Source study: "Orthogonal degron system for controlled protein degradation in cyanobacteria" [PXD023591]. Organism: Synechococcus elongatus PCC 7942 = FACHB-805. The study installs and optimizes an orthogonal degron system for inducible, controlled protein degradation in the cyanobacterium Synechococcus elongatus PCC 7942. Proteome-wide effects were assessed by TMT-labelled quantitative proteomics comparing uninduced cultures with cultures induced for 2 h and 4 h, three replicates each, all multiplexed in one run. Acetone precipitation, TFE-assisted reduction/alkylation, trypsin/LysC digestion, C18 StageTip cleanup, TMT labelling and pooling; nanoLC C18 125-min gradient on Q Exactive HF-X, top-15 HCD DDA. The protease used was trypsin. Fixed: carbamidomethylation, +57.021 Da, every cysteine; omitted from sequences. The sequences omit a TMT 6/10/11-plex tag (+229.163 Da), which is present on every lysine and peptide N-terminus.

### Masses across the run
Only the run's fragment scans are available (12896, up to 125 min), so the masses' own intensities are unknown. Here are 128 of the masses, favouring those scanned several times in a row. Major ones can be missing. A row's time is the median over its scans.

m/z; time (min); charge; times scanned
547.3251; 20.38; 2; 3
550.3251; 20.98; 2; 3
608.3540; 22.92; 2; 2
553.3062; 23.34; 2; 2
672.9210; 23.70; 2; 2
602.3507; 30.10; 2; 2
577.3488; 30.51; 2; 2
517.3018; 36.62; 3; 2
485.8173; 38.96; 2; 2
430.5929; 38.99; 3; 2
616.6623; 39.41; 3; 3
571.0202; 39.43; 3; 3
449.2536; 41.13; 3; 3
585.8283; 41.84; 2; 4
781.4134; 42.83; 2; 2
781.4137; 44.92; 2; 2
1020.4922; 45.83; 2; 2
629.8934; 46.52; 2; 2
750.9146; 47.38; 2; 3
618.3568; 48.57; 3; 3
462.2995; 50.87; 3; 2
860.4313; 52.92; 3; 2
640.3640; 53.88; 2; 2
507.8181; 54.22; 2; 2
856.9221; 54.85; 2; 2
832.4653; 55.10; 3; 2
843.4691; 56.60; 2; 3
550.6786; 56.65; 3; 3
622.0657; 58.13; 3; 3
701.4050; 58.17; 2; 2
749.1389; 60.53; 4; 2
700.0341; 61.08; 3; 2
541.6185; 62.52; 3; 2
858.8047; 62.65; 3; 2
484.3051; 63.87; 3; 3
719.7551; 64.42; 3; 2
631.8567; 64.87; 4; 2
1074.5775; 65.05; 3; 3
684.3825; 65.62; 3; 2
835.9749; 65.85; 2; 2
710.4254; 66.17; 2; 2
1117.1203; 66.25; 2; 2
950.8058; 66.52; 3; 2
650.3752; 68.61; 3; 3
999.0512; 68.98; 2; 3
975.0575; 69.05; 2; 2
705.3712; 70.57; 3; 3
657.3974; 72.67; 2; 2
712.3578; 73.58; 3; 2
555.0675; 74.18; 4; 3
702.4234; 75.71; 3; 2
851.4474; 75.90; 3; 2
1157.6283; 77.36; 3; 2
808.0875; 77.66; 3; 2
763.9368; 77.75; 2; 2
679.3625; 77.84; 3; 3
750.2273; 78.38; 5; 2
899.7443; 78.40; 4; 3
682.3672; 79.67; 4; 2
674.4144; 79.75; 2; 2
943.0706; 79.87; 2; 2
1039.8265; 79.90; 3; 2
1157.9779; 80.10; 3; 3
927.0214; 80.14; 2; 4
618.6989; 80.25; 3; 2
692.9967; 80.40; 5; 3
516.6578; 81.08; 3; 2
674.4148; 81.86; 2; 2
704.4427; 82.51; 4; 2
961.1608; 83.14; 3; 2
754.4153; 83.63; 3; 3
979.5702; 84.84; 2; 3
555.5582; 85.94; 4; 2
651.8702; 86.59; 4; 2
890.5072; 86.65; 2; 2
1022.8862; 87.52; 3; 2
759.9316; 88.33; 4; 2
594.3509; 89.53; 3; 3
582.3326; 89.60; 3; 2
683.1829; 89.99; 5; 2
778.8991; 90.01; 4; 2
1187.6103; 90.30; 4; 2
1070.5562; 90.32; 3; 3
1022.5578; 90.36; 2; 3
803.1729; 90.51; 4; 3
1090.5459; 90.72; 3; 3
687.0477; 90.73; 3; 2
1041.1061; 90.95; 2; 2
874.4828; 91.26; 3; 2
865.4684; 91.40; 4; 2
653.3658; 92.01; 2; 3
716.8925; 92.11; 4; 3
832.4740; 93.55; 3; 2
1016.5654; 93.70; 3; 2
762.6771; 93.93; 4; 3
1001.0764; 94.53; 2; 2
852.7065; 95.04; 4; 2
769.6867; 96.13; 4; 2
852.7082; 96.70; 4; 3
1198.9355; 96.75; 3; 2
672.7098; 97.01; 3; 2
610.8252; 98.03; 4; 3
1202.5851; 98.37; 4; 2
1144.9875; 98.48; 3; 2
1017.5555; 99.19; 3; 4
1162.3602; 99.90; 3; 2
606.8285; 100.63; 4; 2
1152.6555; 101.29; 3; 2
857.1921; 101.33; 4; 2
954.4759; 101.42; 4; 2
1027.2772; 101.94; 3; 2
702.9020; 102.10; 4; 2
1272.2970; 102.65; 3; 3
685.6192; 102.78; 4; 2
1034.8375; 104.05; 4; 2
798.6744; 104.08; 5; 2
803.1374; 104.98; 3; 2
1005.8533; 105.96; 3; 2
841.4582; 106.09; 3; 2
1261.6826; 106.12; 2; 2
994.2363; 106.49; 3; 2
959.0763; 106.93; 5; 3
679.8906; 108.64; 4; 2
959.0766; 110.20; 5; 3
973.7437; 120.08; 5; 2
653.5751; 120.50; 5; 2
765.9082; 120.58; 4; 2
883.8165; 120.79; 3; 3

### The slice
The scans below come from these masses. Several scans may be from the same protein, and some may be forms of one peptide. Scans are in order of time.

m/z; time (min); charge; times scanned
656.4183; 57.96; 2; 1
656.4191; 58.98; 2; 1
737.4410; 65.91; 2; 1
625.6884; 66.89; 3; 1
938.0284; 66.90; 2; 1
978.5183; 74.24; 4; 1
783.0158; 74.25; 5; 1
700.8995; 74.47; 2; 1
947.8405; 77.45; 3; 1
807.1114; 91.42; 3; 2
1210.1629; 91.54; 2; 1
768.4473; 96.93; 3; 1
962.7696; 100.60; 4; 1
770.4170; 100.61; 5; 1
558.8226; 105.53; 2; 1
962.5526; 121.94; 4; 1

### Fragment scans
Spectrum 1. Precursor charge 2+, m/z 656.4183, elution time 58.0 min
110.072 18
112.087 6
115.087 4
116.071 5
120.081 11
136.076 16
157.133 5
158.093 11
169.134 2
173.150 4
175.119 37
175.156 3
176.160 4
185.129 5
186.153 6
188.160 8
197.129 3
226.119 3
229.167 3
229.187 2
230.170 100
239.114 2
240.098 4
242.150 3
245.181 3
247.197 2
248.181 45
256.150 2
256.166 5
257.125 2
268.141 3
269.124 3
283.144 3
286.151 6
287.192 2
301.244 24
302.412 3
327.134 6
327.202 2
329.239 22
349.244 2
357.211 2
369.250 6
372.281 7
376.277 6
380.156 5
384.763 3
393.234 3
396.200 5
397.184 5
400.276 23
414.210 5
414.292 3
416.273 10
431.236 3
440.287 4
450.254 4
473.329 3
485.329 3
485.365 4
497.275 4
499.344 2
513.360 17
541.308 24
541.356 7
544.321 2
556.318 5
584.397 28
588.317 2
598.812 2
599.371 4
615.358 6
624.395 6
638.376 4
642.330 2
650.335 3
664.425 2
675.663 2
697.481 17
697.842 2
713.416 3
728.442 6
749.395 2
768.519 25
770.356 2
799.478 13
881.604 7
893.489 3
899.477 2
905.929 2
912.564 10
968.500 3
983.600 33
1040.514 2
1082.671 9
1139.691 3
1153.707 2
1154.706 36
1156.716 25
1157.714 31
Suggested sequence: VAIAIAIQQR (prob. 0.99)
Peaks accounted for:
mz,ion
112.087,immonium R-NH3
158.093,y1-NH3
175.119,y1
230.170,tag ion
256.166,internal-AIA
286.151,y2-NH3
301.244,a1
329.239,b1
369.250,internal-AIAI
372.281,a2
400.276,b2
414.210,y3-NH3
431.236,y3
485.365,a3
513.360,b3
544.321,y4
584.397,b4
615.358,y5
697.481,b5
728.442,y6
768.519,b6
799.478,y7
881.604,b7
912.564,y8
983.600,y9

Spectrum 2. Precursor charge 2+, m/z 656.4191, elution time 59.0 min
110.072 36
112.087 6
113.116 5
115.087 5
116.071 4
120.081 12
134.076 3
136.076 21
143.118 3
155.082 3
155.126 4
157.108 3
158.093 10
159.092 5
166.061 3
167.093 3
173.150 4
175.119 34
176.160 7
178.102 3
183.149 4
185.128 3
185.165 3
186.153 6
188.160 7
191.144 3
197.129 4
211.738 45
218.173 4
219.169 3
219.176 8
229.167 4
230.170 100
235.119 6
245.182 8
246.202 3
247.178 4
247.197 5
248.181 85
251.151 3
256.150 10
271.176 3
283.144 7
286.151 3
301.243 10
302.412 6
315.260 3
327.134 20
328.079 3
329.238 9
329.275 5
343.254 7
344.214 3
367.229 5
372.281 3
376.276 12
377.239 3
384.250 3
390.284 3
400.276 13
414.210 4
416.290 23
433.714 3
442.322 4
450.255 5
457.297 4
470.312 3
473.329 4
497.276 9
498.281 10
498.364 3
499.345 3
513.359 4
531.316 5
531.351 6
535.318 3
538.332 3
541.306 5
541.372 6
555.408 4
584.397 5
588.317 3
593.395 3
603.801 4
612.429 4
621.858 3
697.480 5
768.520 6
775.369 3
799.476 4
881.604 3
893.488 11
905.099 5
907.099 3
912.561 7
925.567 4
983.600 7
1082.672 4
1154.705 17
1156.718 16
The same precursor as scan 1. Recurring here: scan 1's b4, b5, b6, b7, y1, y7, y8 and y9.
Suggested sequence: VAIAIAIQQR (prob. 0.90)
Peaks accounted for:
mz,ion
112.087,immonium R-NH3
157.108,y1-H2O
158.093,y1-NH3
175.119,y1
230.170,tag ion
286.151,y2-NH3
301.243,a1
329.238,b1
372.281,a2
400.276,b2
414.210,y3-NH3
513.359,b3
584.397,b4
697.480,b5
768.520,b6
799.476,y7
881.604,b7
912.561,y8
983.600,y9

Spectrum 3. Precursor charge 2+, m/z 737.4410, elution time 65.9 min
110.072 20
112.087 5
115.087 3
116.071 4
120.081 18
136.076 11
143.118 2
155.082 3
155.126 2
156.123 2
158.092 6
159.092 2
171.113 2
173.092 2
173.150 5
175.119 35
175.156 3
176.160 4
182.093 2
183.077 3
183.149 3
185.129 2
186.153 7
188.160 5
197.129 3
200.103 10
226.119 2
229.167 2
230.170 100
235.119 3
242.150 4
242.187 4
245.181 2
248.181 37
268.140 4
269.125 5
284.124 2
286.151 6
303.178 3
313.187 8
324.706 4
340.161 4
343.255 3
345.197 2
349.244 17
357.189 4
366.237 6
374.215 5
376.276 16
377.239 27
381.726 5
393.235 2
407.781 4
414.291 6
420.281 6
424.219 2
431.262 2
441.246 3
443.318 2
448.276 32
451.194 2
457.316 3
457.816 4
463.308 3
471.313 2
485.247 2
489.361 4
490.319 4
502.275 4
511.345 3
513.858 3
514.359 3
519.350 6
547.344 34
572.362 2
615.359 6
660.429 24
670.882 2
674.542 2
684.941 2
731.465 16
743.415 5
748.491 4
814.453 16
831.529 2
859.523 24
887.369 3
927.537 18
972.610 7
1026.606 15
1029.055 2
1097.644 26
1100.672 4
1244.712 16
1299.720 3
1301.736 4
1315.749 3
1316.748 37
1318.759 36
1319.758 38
Suggested sequence: FAVIAQLQAQR (prob. 0.99)
Peaks accounted for:
mz,ion
112.087,immonium R-NH3
120.081,immonium F
143.118,internal-AV-CO
158.092,y1-NH3
171.113,internal-AV
175.119,y1
185.129,internal-IA
200.103,internal-AQ
230.170,tag ion
242.150,internal-QL
286.151,y2-NH3
303.178,y2
313.187,internal-IAQ
349.244,a1
357.189,y3-NH3
374.215,y3
377.239,b1
420.281,a2
441.246,internal-AQLQ
448.276,b2
485.247,y4-NH3
502.275,y4
519.350,a3
547.344,b3
615.359,y5
660.429,b4
731.465,b5
743.415,y6
814.453,y7
831.529,a6
859.523,b6
927.537,y8
972.610,b7
1026.606,y9
1097.644,y10
1100.672,b8

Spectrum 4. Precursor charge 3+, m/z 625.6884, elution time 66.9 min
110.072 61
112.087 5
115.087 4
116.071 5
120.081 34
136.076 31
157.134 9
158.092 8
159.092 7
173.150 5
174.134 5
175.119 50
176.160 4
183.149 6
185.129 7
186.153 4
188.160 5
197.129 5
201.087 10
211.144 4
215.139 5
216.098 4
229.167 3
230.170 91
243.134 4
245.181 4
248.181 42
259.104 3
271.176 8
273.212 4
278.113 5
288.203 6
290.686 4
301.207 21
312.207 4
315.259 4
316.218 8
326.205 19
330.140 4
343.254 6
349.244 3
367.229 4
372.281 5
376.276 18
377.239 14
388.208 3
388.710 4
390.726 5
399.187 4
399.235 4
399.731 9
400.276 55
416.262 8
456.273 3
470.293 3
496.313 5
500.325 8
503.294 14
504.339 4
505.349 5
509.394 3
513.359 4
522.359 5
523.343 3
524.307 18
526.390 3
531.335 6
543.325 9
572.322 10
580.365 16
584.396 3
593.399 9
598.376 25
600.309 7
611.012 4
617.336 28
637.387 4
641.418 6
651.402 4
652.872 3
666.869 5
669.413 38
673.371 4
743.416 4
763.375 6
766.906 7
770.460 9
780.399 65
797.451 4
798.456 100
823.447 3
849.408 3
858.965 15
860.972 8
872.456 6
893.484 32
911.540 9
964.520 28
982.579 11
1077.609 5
Suggested sequence: AVPTAELAIYNSGAIR (prob. 0.99)
Peaks accounted for:
mz,ion
112.087,immonium R-NH3
136.076,immonium Y
157.134,internal-LA-CO
158.092,y1-NH3
175.119,y1
185.129,internal-LA
197.129,internal-VP
201.087,internal-AE
215.139,internal-EL-CO
216.098,internal-SGA
230.170,tag ion
243.134,internal-EL
259.104,internal-NSG
271.176,y2-NH3
273.212,a1
278.113,internal-YN
288.203,y2
301.207,b1
330.140,internal-NSGA
372.281,a2
399.187,internal-PTAE
399.235,y4-NH3
400.276,b2
416.262,y4
503.294,y5
580.365,b4-H2O
598.376,b4
600.309,y6-NH3
617.336,y6
641.418,a5
651.402,b5-H2O
669.413,b5
763.375,y7-NH3
770.460,a6
780.399,y7
798.456,b6
893.484,y8
911.540,b7
964.520,y9
982.579,b8
1077.609,y10

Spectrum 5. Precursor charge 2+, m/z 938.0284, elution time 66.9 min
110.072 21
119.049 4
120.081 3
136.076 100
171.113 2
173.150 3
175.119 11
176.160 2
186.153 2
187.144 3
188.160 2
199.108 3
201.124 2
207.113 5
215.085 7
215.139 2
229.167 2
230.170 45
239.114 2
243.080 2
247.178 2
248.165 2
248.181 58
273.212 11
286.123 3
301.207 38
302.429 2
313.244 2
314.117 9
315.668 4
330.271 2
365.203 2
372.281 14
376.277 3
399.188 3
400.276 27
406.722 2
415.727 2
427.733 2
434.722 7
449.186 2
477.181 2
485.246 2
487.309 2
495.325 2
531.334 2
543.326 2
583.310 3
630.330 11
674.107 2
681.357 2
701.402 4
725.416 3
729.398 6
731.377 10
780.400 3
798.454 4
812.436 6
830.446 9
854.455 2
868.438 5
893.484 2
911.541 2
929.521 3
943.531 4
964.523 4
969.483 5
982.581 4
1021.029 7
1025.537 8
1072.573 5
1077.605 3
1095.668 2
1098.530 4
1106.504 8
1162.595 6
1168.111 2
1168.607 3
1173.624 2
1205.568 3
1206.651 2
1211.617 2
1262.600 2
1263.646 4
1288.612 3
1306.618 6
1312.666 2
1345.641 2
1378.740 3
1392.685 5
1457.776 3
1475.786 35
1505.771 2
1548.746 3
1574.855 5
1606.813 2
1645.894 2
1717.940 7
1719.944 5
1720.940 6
The same neutral mass as scan 4, at another charge and at about the same time. Recurring here: scan 4's b6, b7, b8, y1, y7, y8, y9 and y10.
Suggested sequence: AVPTAELAIYNSGAIR (prob. 0.99)
Peaks accounted for:
mz,ion
136.076,immonium Y
171.113,internal-PT-CO
175.119,y1
199.108,internal-PT
230.170,tag ion
273.212,a1
301.207,b1
372.281,a2
399.188,internal-PTAE
400.276,b2
583.310,internal-PTAELA
681.357,y13-NH3++
729.398,y14-H2O++
780.400,y7
798.454,b6
893.484,y8
911.541,b7
929.521,precursor-NH3++
964.523,y9
982.581,b8
1077.605,y10
1095.668,b9
1206.651,y11
1378.740,y13
1457.776,y14-H2O
1475.786,y14
1574.855,y15

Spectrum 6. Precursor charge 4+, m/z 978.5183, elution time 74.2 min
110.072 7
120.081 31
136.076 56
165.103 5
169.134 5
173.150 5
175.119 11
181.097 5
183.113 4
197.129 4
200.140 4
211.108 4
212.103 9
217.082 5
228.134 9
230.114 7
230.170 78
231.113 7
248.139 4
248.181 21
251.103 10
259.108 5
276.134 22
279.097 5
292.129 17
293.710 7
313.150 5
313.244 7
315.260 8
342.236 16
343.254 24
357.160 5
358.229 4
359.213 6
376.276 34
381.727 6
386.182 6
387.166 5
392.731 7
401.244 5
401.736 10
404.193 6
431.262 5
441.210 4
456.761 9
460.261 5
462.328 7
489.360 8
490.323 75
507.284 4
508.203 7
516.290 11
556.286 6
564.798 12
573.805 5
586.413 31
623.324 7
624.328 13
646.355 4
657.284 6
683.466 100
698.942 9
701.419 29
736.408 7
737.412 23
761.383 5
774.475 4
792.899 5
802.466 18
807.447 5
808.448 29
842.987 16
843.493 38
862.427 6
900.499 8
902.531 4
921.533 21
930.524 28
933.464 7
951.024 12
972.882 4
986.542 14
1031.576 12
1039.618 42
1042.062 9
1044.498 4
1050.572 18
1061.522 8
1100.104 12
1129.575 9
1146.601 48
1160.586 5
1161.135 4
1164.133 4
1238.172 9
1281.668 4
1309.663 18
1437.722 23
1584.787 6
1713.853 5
Suggested sequence: LFPNTQTDYQFQVQATDCQKPVCPPLK (prob. 0.99)
Peaks accounted for:
mz,ion
120.081,immonium F
136.076,immonium Y
169.134,internal-PV-CO
197.129,internal-PV
200.140,internal-QV-CO
212.103,internal-PN
217.082,internal-TD
228.134,internal-QV
230.114,internal-TQ
230.170,tag ion
248.139,internal-QF-CO
251.103,internal-DY-CO
276.134,internal-QF
279.097,internal-DY
292.129,internal-YQ
293.710,y3++
313.150,internal-PNT
315.260,a1
342.236,y4++
343.254,b1
357.160,internal-PVC
376.276,y1
404.193,internal-QFQ
441.210,internal-PNTQ
462.328,a2
489.360,y2
490.323,b2
508.203,internal-QTDY
586.413,y3
646.355,internal-CQK
657.284,internal-PNTQTD
683.466,y4
698.942,y8++
701.419,b4
761.383,internal-DCQK
774.475,a5
802.466,b5
842.987,y10++
843.493,y5
900.499,y11++
902.531,a6
930.524,b6
951.024,y12++
986.542,y13++
1031.576,b7
1039.618,y7
1042.062,y14-NH3++
1050.572,y14++
1100.104,y15++
1129.575,b8-NH3
1146.601,b8
1164.133,y16++
1281.668,a9
1309.663,b9
1437.722,b10
1584.787,b11

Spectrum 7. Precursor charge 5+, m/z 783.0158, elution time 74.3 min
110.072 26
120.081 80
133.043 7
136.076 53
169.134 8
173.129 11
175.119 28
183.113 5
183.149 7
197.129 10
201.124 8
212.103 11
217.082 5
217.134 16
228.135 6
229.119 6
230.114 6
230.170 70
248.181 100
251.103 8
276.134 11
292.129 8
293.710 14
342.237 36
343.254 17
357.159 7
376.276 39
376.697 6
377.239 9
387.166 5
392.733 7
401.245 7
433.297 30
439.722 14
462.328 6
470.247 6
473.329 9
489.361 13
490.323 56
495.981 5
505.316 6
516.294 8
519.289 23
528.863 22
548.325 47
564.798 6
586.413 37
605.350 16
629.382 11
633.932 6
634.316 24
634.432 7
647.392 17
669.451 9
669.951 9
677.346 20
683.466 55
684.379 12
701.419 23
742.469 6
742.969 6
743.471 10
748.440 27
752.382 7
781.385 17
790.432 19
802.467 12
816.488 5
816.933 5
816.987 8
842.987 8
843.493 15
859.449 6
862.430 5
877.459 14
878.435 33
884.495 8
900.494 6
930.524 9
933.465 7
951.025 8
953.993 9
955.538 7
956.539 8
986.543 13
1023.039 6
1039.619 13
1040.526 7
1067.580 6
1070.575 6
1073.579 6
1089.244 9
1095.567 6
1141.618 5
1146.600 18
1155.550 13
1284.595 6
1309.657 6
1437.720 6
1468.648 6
Same neutral mass as scan 6, in a different charge state and at about the same time. Recurring here: that scan's y4, y4++, y5, y7, y10++, y11++, y12++ and y13++.
Suggested sequence: LFPNTQTDYQFQVQATDCQKPVCPPLK (prob. 0.99)
Peaks accounted for:
mz,ion
120.081,immonium F
133.043,immonium C(cam)
136.076,immonium Y
230.170,tag ion
293.710,y3++
342.237,y4++
343.254,b1
357.159,internal-PVC
376.276,y1
462.328,a2
489.361,y2
490.323,b2
586.413,y3
683.466,y4
701.419,b4
802.467,b5
842.987,y10++
843.493,y5
900.494,y11++
930.524,b6
951.025,y12++
986.543,y13++
1039.619,y7
1146.600,b8
1309.657,b9
1437.720,b10

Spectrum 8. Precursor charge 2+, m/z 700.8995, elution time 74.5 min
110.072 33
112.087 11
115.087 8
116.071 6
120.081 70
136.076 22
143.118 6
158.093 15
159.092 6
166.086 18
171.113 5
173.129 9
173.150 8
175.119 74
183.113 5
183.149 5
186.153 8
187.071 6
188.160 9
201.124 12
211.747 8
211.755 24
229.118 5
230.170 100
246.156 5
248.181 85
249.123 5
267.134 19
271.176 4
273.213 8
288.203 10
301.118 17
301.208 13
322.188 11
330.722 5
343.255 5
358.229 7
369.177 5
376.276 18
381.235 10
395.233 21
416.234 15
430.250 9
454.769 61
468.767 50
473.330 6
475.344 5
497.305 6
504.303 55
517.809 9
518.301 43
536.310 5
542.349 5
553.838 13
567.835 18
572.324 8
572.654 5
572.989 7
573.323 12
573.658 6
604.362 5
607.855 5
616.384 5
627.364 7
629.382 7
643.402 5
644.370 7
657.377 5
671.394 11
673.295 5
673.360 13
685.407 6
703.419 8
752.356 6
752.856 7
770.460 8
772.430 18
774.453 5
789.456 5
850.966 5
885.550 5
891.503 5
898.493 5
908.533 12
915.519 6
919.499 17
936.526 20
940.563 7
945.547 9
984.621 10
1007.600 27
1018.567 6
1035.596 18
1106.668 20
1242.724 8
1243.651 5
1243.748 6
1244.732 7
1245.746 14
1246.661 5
Suggested sequence: QRFQFVVTF (prob. 0.99)
Peaks accounted for:
mz,ion
112.087,immonium R-NH3
120.081,immonium F
166.086,y1
230.170,tag ion
249.123,y2-H2O
267.134,y2
358.229,b1
395.233,b4++
468.767,b5++
497.305,b2-NH3
518.301,b6++
567.835,b7++
644.370,b3-NH3
772.430,b4-NH3
789.456,b4
908.533,a5
919.499,b5-NH3
936.526,b5
1007.600,a6
1018.567,b6-NH3
1035.596,b6
Looks chimeric with: ADVGVVLGLATR [z=2] - y1 175.119, b2 416.234, b4 572.324, b5 671.394, b6 770.460, y9 885.550, b8 940.563, y10 984.621

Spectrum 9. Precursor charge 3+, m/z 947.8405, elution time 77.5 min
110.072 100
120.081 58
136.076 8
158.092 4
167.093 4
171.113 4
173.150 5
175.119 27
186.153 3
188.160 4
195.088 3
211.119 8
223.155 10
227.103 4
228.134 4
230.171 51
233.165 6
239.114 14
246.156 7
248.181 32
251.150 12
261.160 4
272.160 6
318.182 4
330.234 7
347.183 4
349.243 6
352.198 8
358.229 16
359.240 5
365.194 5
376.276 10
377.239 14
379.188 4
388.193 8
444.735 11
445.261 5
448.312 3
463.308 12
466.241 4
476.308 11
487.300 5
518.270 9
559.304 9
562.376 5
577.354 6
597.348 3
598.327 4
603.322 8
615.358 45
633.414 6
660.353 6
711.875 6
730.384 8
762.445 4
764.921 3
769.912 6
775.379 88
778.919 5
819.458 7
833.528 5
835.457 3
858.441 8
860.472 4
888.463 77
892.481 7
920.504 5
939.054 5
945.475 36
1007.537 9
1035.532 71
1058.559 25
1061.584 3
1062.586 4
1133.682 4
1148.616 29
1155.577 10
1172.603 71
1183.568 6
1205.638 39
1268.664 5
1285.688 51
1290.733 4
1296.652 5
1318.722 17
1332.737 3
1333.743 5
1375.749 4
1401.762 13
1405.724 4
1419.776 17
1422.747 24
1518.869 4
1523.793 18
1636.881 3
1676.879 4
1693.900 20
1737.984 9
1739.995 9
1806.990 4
Suggested sequence: QSNTDLFIGLTHLNLSQDQQLAR (prob. 0.99)
Peaks accounted for:
mz,ion
110.072,immonium H
120.081,immonium F
158.092,y1-NH3
171.113,internal-IG
175.119,y1
211.119,internal-TH-CO
223.155,internal-HL-CO
228.134,internal-LN
230.171,tag ion
233.165,internal-LF-CO
239.114,internal-TH
246.156,y2
251.150,internal-HL
261.160,internal-LF
272.160,internal-GLT
318.182,internal-FIG
330.234,a1
352.198,internal-LTH
358.229,b1
359.240,y3
365.194,internal-HLN
445.261,b2
466.241,internal-THLN
487.300,y4
559.304,b3
598.327,y5-NH3
615.358,y5
660.353,b4
711.875,y12++
730.384,y6
769.912,b12-H2O++
775.379,b5
778.919,b12++
835.457,b13++
858.441,y7
860.472,a6
888.463,b6
892.481,b14++
945.475,y8
1007.537,a7
1035.532,b7
1058.559,y9
1148.616,b8
1155.577,y10-NH3
1172.603,y10
1205.638,b9
1268.664,y11-NH3
1285.688,y11
1290.733,a10
1318.722,b10
1401.762,b11-H2O
1405.724,y12-NH3
1419.776,b11
1422.747,y12
1523.793,y13
1636.881,y14
1676.879,y15-NH3
1693.900,y15
1806.990,y16
Looks chimeric with: FVTGQGEISLAVSK [z=2] - y1 376.276, y2 463.308, b2 476.308, y3 562.376, b3 577.354, y4 633.414, b6 819.458, y6 833.528, b8 1061.584, b11 1332.737

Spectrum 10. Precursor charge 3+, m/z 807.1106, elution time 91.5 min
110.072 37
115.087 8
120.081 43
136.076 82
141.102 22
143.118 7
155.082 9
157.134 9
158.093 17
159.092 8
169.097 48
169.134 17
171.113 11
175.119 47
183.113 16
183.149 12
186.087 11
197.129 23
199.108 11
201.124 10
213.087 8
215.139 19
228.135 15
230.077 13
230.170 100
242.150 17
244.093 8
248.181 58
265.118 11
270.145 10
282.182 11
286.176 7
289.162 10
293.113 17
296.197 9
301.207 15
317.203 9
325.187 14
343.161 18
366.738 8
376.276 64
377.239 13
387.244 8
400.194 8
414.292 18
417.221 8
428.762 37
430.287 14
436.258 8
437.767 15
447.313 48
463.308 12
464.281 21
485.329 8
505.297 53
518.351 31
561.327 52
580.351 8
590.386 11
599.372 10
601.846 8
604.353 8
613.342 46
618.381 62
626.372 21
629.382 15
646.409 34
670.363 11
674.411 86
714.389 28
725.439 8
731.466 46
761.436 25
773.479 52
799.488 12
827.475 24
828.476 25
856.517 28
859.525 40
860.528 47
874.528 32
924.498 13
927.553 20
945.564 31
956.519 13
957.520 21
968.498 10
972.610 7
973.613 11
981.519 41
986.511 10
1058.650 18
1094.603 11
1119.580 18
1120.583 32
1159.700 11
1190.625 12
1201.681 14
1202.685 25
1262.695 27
Suggested sequence: FQILQLNDVYEITPVQGGR (prob. 0.99)
Peaks accounted for:
mz,ion
120.081,immonium F
136.076,immonium Y
158.093,y1-NH3
175.119,y1
230.170,tag ion
289.162,y3
325.187,internal-PVQ
343.161,internal-LND
377.239,b1
400.194,y4-NH3
417.221,y4
505.297,b2
590.386,a3
613.342,y6
618.381,b3
714.389,y7
731.466,b4
827.475,y8
828.476,y8 M+1
859.525,b5
956.519,y9
972.610,b6
1119.580,y10
1201.681,b8

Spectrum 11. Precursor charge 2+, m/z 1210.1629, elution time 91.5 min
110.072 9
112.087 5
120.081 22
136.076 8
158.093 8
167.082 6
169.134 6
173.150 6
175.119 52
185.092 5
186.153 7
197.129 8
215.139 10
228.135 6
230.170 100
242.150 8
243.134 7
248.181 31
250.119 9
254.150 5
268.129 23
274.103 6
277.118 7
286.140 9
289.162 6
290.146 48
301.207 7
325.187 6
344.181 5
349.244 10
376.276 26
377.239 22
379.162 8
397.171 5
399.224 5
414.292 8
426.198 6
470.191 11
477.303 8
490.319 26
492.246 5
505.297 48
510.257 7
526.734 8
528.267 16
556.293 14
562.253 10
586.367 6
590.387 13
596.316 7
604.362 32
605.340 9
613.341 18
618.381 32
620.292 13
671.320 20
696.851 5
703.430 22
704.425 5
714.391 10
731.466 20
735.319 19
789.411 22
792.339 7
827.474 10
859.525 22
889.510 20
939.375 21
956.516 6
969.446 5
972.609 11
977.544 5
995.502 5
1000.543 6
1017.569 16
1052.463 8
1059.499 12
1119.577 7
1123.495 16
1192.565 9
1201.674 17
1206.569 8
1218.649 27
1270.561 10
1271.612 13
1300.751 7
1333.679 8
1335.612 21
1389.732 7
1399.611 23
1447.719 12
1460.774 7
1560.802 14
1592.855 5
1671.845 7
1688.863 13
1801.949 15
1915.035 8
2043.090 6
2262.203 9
The same neutral mass as scan 10, in a different charge state and at about the same time. The peaks in common include scan 10's b8, y1, y3, y6, y7, y8, y9 and y10.
Suggested sequence: FQILQLNDVYEITPVQGGR (prob. 0.99)
Peaks accounted for:
mz,ion
112.087,immonium R-NH3
120.081,immonium F
136.076,immonium Y
158.093,y1-NH3
175.119,y1
230.170,tag ion
289.162,y3
325.187,internal-PVQ
344.181,internal-EIT
349.244,a1
377.239,b1
477.303,a2
505.297,b2
590.387,a3
596.316,y6-NH3
613.341,y6
618.381,b3
714.391,y7
731.466,b4
827.474,y8
859.525,b5
956.516,y9
972.609,b6
1119.577,y10
1201.674,b8
1218.649,y11
1300.751,b9
1333.679,y12
1447.719,y13
1560.802,y14
1592.855,b11
1671.845,y15-NH3
1688.863,y15
1801.949,y16
1915.035,y17
2043.090,y18

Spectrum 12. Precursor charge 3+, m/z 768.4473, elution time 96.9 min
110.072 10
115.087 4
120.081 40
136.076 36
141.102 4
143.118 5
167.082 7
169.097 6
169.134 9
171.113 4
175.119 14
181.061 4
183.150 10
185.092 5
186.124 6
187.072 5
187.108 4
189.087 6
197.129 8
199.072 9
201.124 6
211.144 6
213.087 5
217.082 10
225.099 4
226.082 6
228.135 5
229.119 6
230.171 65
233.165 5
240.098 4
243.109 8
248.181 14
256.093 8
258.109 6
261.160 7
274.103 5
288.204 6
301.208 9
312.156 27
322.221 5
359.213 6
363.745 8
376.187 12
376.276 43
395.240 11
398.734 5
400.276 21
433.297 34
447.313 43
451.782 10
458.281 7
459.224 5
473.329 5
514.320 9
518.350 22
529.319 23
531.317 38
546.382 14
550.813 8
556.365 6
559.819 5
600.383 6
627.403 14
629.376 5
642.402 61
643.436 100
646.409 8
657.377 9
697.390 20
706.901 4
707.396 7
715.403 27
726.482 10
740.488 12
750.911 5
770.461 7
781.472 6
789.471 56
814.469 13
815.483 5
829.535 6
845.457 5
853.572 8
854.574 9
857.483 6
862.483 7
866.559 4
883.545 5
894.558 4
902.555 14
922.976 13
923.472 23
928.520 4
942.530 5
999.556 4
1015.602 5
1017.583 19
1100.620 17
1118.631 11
Suggested sequence: EVAIFLDTVAGESVPLGK (prob. 0.99)
Peaks accounted for:
mz,ion
120.081,immonium F
228.135,internal-VAG
230.171,tag ion
240.098,internal-AGE-H2O
256.093,internal-GES-H2O
258.109,internal-AGE
274.103,internal-GES
322.221,y4++
359.213,b1
376.187,internal-FLD
376.276,y1
433.297,y2
458.281,b2
529.319,b3
546.382,y3
642.402,b4
643.436,y4
789.471,b5
829.535,y6
902.555,b6
1015.602,y8
1017.583,b7
1100.620,b8-H2O
1118.631,b8
Looks chimeric with: TILLDRLENDSETDVQAAAADALGALR [z=4] - y1 175.119, y2 288.204, y6 600.383, y9 857.483, y10 928.520, y11 999.556

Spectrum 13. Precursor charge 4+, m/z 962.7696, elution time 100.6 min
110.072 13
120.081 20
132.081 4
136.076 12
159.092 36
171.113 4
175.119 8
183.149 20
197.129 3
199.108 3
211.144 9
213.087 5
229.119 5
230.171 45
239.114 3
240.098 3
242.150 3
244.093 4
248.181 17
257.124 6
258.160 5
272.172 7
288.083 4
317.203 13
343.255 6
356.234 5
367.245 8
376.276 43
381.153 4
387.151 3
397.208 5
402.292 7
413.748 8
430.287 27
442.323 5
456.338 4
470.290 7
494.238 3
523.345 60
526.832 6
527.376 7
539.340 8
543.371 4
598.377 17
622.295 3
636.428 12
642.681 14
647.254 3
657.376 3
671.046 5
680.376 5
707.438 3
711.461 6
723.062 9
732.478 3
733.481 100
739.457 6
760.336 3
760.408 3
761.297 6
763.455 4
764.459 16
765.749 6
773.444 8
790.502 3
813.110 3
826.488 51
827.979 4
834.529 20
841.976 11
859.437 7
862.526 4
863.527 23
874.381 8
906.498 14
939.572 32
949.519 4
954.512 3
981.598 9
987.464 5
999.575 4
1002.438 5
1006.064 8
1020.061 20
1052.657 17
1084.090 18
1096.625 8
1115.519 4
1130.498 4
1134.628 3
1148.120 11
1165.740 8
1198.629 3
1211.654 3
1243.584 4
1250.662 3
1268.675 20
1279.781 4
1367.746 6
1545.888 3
Suggested sequence: SLPALDLILGGHEHENIQQWVGDDFTPIFK (prob. 0.99)
Peaks accounted for:
mz,ion
110.072,immonium H
120.081,immonium F
159.092,immonium W
171.113,internal-LG
183.149,internal-LP-CO
199.108,internal-TP
211.144,internal-LP
229.119,internal-LD
230.171,tag ion
242.150,internal-IQ
244.093,internal-EN
257.124,internal-QQ
288.083,internal-GDD
317.203,b1
367.245,y4++
376.276,y1
381.153,internal-HEN
387.151,internal-VGDD
397.208,internal-PALD
402.292,a2
430.287,b2
494.238,internal-HENI
523.345,y2
598.377,b4
636.428,y3
642.681,b16+++
680.376,b17+++
711.461,b5
723.062,b18+++
733.481,y4
765.749,b19+++
773.444,b13++
826.488,b6
834.529,y5
841.976,b14++
906.498,b15++
939.572,b7
954.512,b16-H2O++
981.598,y6
1020.061,b17++
1052.657,b8
1084.090,b18++
1096.625,y7
1148.120,b19++
1165.740,b9
1211.654,y8
1250.662,y9-H2O
1268.675,y9
1279.781,b11
1367.746,y10
1545.888,b13

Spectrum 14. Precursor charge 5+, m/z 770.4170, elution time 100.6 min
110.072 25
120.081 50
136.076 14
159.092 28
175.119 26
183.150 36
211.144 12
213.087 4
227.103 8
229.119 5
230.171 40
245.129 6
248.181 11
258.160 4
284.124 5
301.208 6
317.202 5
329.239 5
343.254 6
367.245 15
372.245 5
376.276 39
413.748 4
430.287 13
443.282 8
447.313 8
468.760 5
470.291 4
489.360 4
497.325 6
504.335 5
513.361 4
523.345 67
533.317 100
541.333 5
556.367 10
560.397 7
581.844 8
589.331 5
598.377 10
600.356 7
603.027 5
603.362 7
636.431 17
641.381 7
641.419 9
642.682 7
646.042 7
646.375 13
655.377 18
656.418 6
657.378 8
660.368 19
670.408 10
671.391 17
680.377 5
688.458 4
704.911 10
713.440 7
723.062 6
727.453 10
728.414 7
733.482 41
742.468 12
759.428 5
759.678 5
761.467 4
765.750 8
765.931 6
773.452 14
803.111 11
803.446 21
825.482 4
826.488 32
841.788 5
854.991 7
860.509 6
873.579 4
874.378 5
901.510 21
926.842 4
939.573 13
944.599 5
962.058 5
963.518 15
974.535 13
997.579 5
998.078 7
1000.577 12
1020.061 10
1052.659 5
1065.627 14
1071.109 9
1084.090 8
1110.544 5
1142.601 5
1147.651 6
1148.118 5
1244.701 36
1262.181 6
Same neutral mass as scan 13, in a different charge state and at about the same time. Shared peaks include that scan's b18+++, b19++, b19+++, y1, y2, y3, y4 and y4++.
Suggested sequence: SLPALDLILGGHEHENIQQWVGDDFTPIFK (prob. 0.99)
Peaks accounted for:
mz,ion
110.072,immonium H
120.081,immonium F
159.092,immonium W
230.171,tag ion
317.202,b1
367.245,y4++
376.276,y1
430.287,b2
523.345,y2
598.377,b4
636.431,y3
642.682,b16+++
680.377,b17+++
723.062,b18+++
733.482,y4
765.750,b19+++
773.452,b13++
826.488,b6
939.573,b7
963.518,b16++
1020.061,b17++
1052.659,b8
1084.090,b18++
1148.118,b19++

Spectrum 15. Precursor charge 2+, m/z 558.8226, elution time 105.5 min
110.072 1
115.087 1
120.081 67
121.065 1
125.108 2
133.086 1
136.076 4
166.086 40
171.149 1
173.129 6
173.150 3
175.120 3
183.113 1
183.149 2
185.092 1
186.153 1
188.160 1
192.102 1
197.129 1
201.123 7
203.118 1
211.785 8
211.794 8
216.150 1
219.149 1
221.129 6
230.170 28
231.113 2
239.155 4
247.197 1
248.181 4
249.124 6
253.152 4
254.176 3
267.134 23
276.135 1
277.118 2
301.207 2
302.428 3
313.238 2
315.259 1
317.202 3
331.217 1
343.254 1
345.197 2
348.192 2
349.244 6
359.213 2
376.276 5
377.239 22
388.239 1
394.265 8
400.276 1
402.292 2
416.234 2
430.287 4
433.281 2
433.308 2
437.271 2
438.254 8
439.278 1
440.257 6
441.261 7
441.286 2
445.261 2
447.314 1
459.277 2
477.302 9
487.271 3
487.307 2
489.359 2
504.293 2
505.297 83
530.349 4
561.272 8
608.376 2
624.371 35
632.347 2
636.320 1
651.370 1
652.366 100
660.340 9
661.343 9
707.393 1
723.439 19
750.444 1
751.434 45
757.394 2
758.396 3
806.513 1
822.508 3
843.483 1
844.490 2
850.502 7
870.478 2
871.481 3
Compared with scan 8, the neutral mass is about 284.15 Da lighter. Recurring here: that scan's y1 and y2. Shifted by that mass: that scan's b4 to 505.297 (b2 here), b5 to 652.366 (b3 here), b6 to 751.434 (b4 here).
Suggested sequence: FQFVVTF (prob. 0.98)
Peaks accounted for:
mz,ion
120.081,immonium F
166.086,y1
173.129,internal-VT-CO
183.113,internal-VT-H2O
201.123,internal-VT
230.170,tag ion
249.124,y2-H2O
267.134,y2
276.135,internal-QF
348.192,y3-H2O
349.244,a1
377.239,b1
477.302,a2
505.297,b2
624.371,a3
652.366,b3
723.439,a4
751.434,b4
822.508,a5
850.502,b5

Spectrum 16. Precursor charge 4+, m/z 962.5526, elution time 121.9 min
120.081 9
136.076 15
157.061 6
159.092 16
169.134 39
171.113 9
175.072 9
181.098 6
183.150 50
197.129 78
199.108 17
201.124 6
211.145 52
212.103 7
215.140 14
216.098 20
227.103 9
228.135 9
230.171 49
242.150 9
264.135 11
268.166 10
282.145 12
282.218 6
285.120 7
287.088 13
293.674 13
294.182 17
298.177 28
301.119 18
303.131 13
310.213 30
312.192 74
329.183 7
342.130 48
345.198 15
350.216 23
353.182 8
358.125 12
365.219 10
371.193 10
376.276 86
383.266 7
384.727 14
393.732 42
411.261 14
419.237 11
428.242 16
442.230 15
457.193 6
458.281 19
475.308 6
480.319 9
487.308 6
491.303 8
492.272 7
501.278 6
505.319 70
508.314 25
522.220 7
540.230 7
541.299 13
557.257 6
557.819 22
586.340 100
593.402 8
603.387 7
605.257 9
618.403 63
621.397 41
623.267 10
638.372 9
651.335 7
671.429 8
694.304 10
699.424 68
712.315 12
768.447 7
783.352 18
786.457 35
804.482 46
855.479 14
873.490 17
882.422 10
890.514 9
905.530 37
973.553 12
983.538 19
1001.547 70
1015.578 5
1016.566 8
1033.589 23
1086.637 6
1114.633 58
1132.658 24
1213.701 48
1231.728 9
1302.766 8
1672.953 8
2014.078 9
Suggested sequence: DLQISSQLVPITPVIPEDPTTAAVVQTWLEK (prob. 0.90)
Peaks accounted for:
mz,ion
157.061,internal-SS-H2O
159.092,immonium W
169.134,internal-VP-CO
171.113,internal-AV
175.072,internal-SS
181.098,internal-TP-H2O
183.150,internal-PI-CO
197.129,internal-VP
199.108,internal-TP
201.124,internal-IS
211.145,internal-PI
215.140,internal-IT
216.098,internal-SQ
227.103,internal-PE
228.135,internal-VQ
230.171,tag ion
242.150,internal-LQ
285.120,internal-SSQ-H2O
294.182,internal-PIT-H2O
298.177,internal-TPV
303.131,internal-SSQ
310.213,internal-LVP
312.192,internal-PIT
329.183,internal-QIS
342.130,internal-PED
345.198,b1
371.193,internal-PTTA
376.276,y1
411.261,internal-VPIT
442.230,internal-PTTAA
458.281,b2
487.308,y2-H2O
505.319,y2
508.314,internal-PITPV
540.230,internal-PEDPT
541.299,internal-PTTAAV
586.340,b3
618.403,y3
621.397,internal-PITPVI
651.335,internal-PVIPED
671.429,a4
699.424,b4
768.447,b5-H2O
786.457,b5
804.482,y4
855.479,b6-H2O
873.490,b6
905.530,y5
973.553,a7
983.538,b7-H2O
1001.547,b7
1015.578,y6-H2O
1016.566,y6-NH3
1033.589,y6
1086.637,a8
1114.633,b8
1132.658,y7
1213.701,b9
1231.728,y8
1302.766,y9
1672.953,y13
2014.078,y16

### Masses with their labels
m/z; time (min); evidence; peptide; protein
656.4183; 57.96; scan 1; VAIAIAIQQR; Uncharacterized protein (Q31Q95)
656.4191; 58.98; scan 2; VAIAIAIQQR; Uncharacterized protein (Q31Q95)
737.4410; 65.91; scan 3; FAVIAQLQAQR; 5'-nucleotidase (Q31Q67)
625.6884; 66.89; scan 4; AVPTAELAIYNSGAIR; 5'-nucleotidase (Q31Q67)
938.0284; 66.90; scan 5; AVPTAELAIYNSGAIR; 5'-nucleotidase (Q31Q67)
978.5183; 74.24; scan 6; LFPNTQTDYQFQVQATDCQKPVCPPLK; 5'-nucleotidase (Q31Q67)
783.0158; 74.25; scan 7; LFPNTQTDYQFQVQATDCQKPVCPPLK; 5'-nucleotidase (Q31Q67)
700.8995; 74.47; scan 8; QRFQFVVTF; Uncharacterized protein (Q31Q95)
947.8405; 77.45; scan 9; QSNTDLFIGLTHLNLSQDQQLAR; 5'-nucleotidase (Q31Q67)
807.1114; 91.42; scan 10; FQILQLNDVYEITPVQGGR; 5'-nucleotidase (Q31Q67)
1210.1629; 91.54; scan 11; FQILQLNDVYEITPVQGGR; 5'-nucleotidase (Q31Q67)
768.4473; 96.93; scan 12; EVAIFLDTVAGESVPLGK; Uncharacterized protein (Q31Q95)
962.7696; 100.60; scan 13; SLPALDLILGGHEHENIQQWVGDDFTPIFK; 5'-nucleotidase (Q31Q67)
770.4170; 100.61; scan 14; SLPALDLILGGHEHENIQQWVGDDFTPIFK; 5'-nucleotidase (Q31Q67)
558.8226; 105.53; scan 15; FQFVVTF; Uncharacterized protein (Q31Q95)
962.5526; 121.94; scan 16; DLQISSQLVPITPVIPEDPTTAAVVQTWLEK; 5'-nucleotidase (Q31Q67)

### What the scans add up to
- Scans 1, 2, 8, 12 and 15: 4 peptides of Uncharacterized protein (Synpcc7942_0742, Q31Q95). These scans cover residues 11-20, 105-122 and 153-161 of its 161 residues.
- Scans 3, 4, 5, 6, 7, 9, 10, 11, 13, 14 and 16: 7 peptides of 5'-nucleotidase (Synpcc7942_0770, Q31Q67). These scans cover residues 28-46, 145-171, 204-256, 277-307, 355-370 and 484-494 of its 494 residues.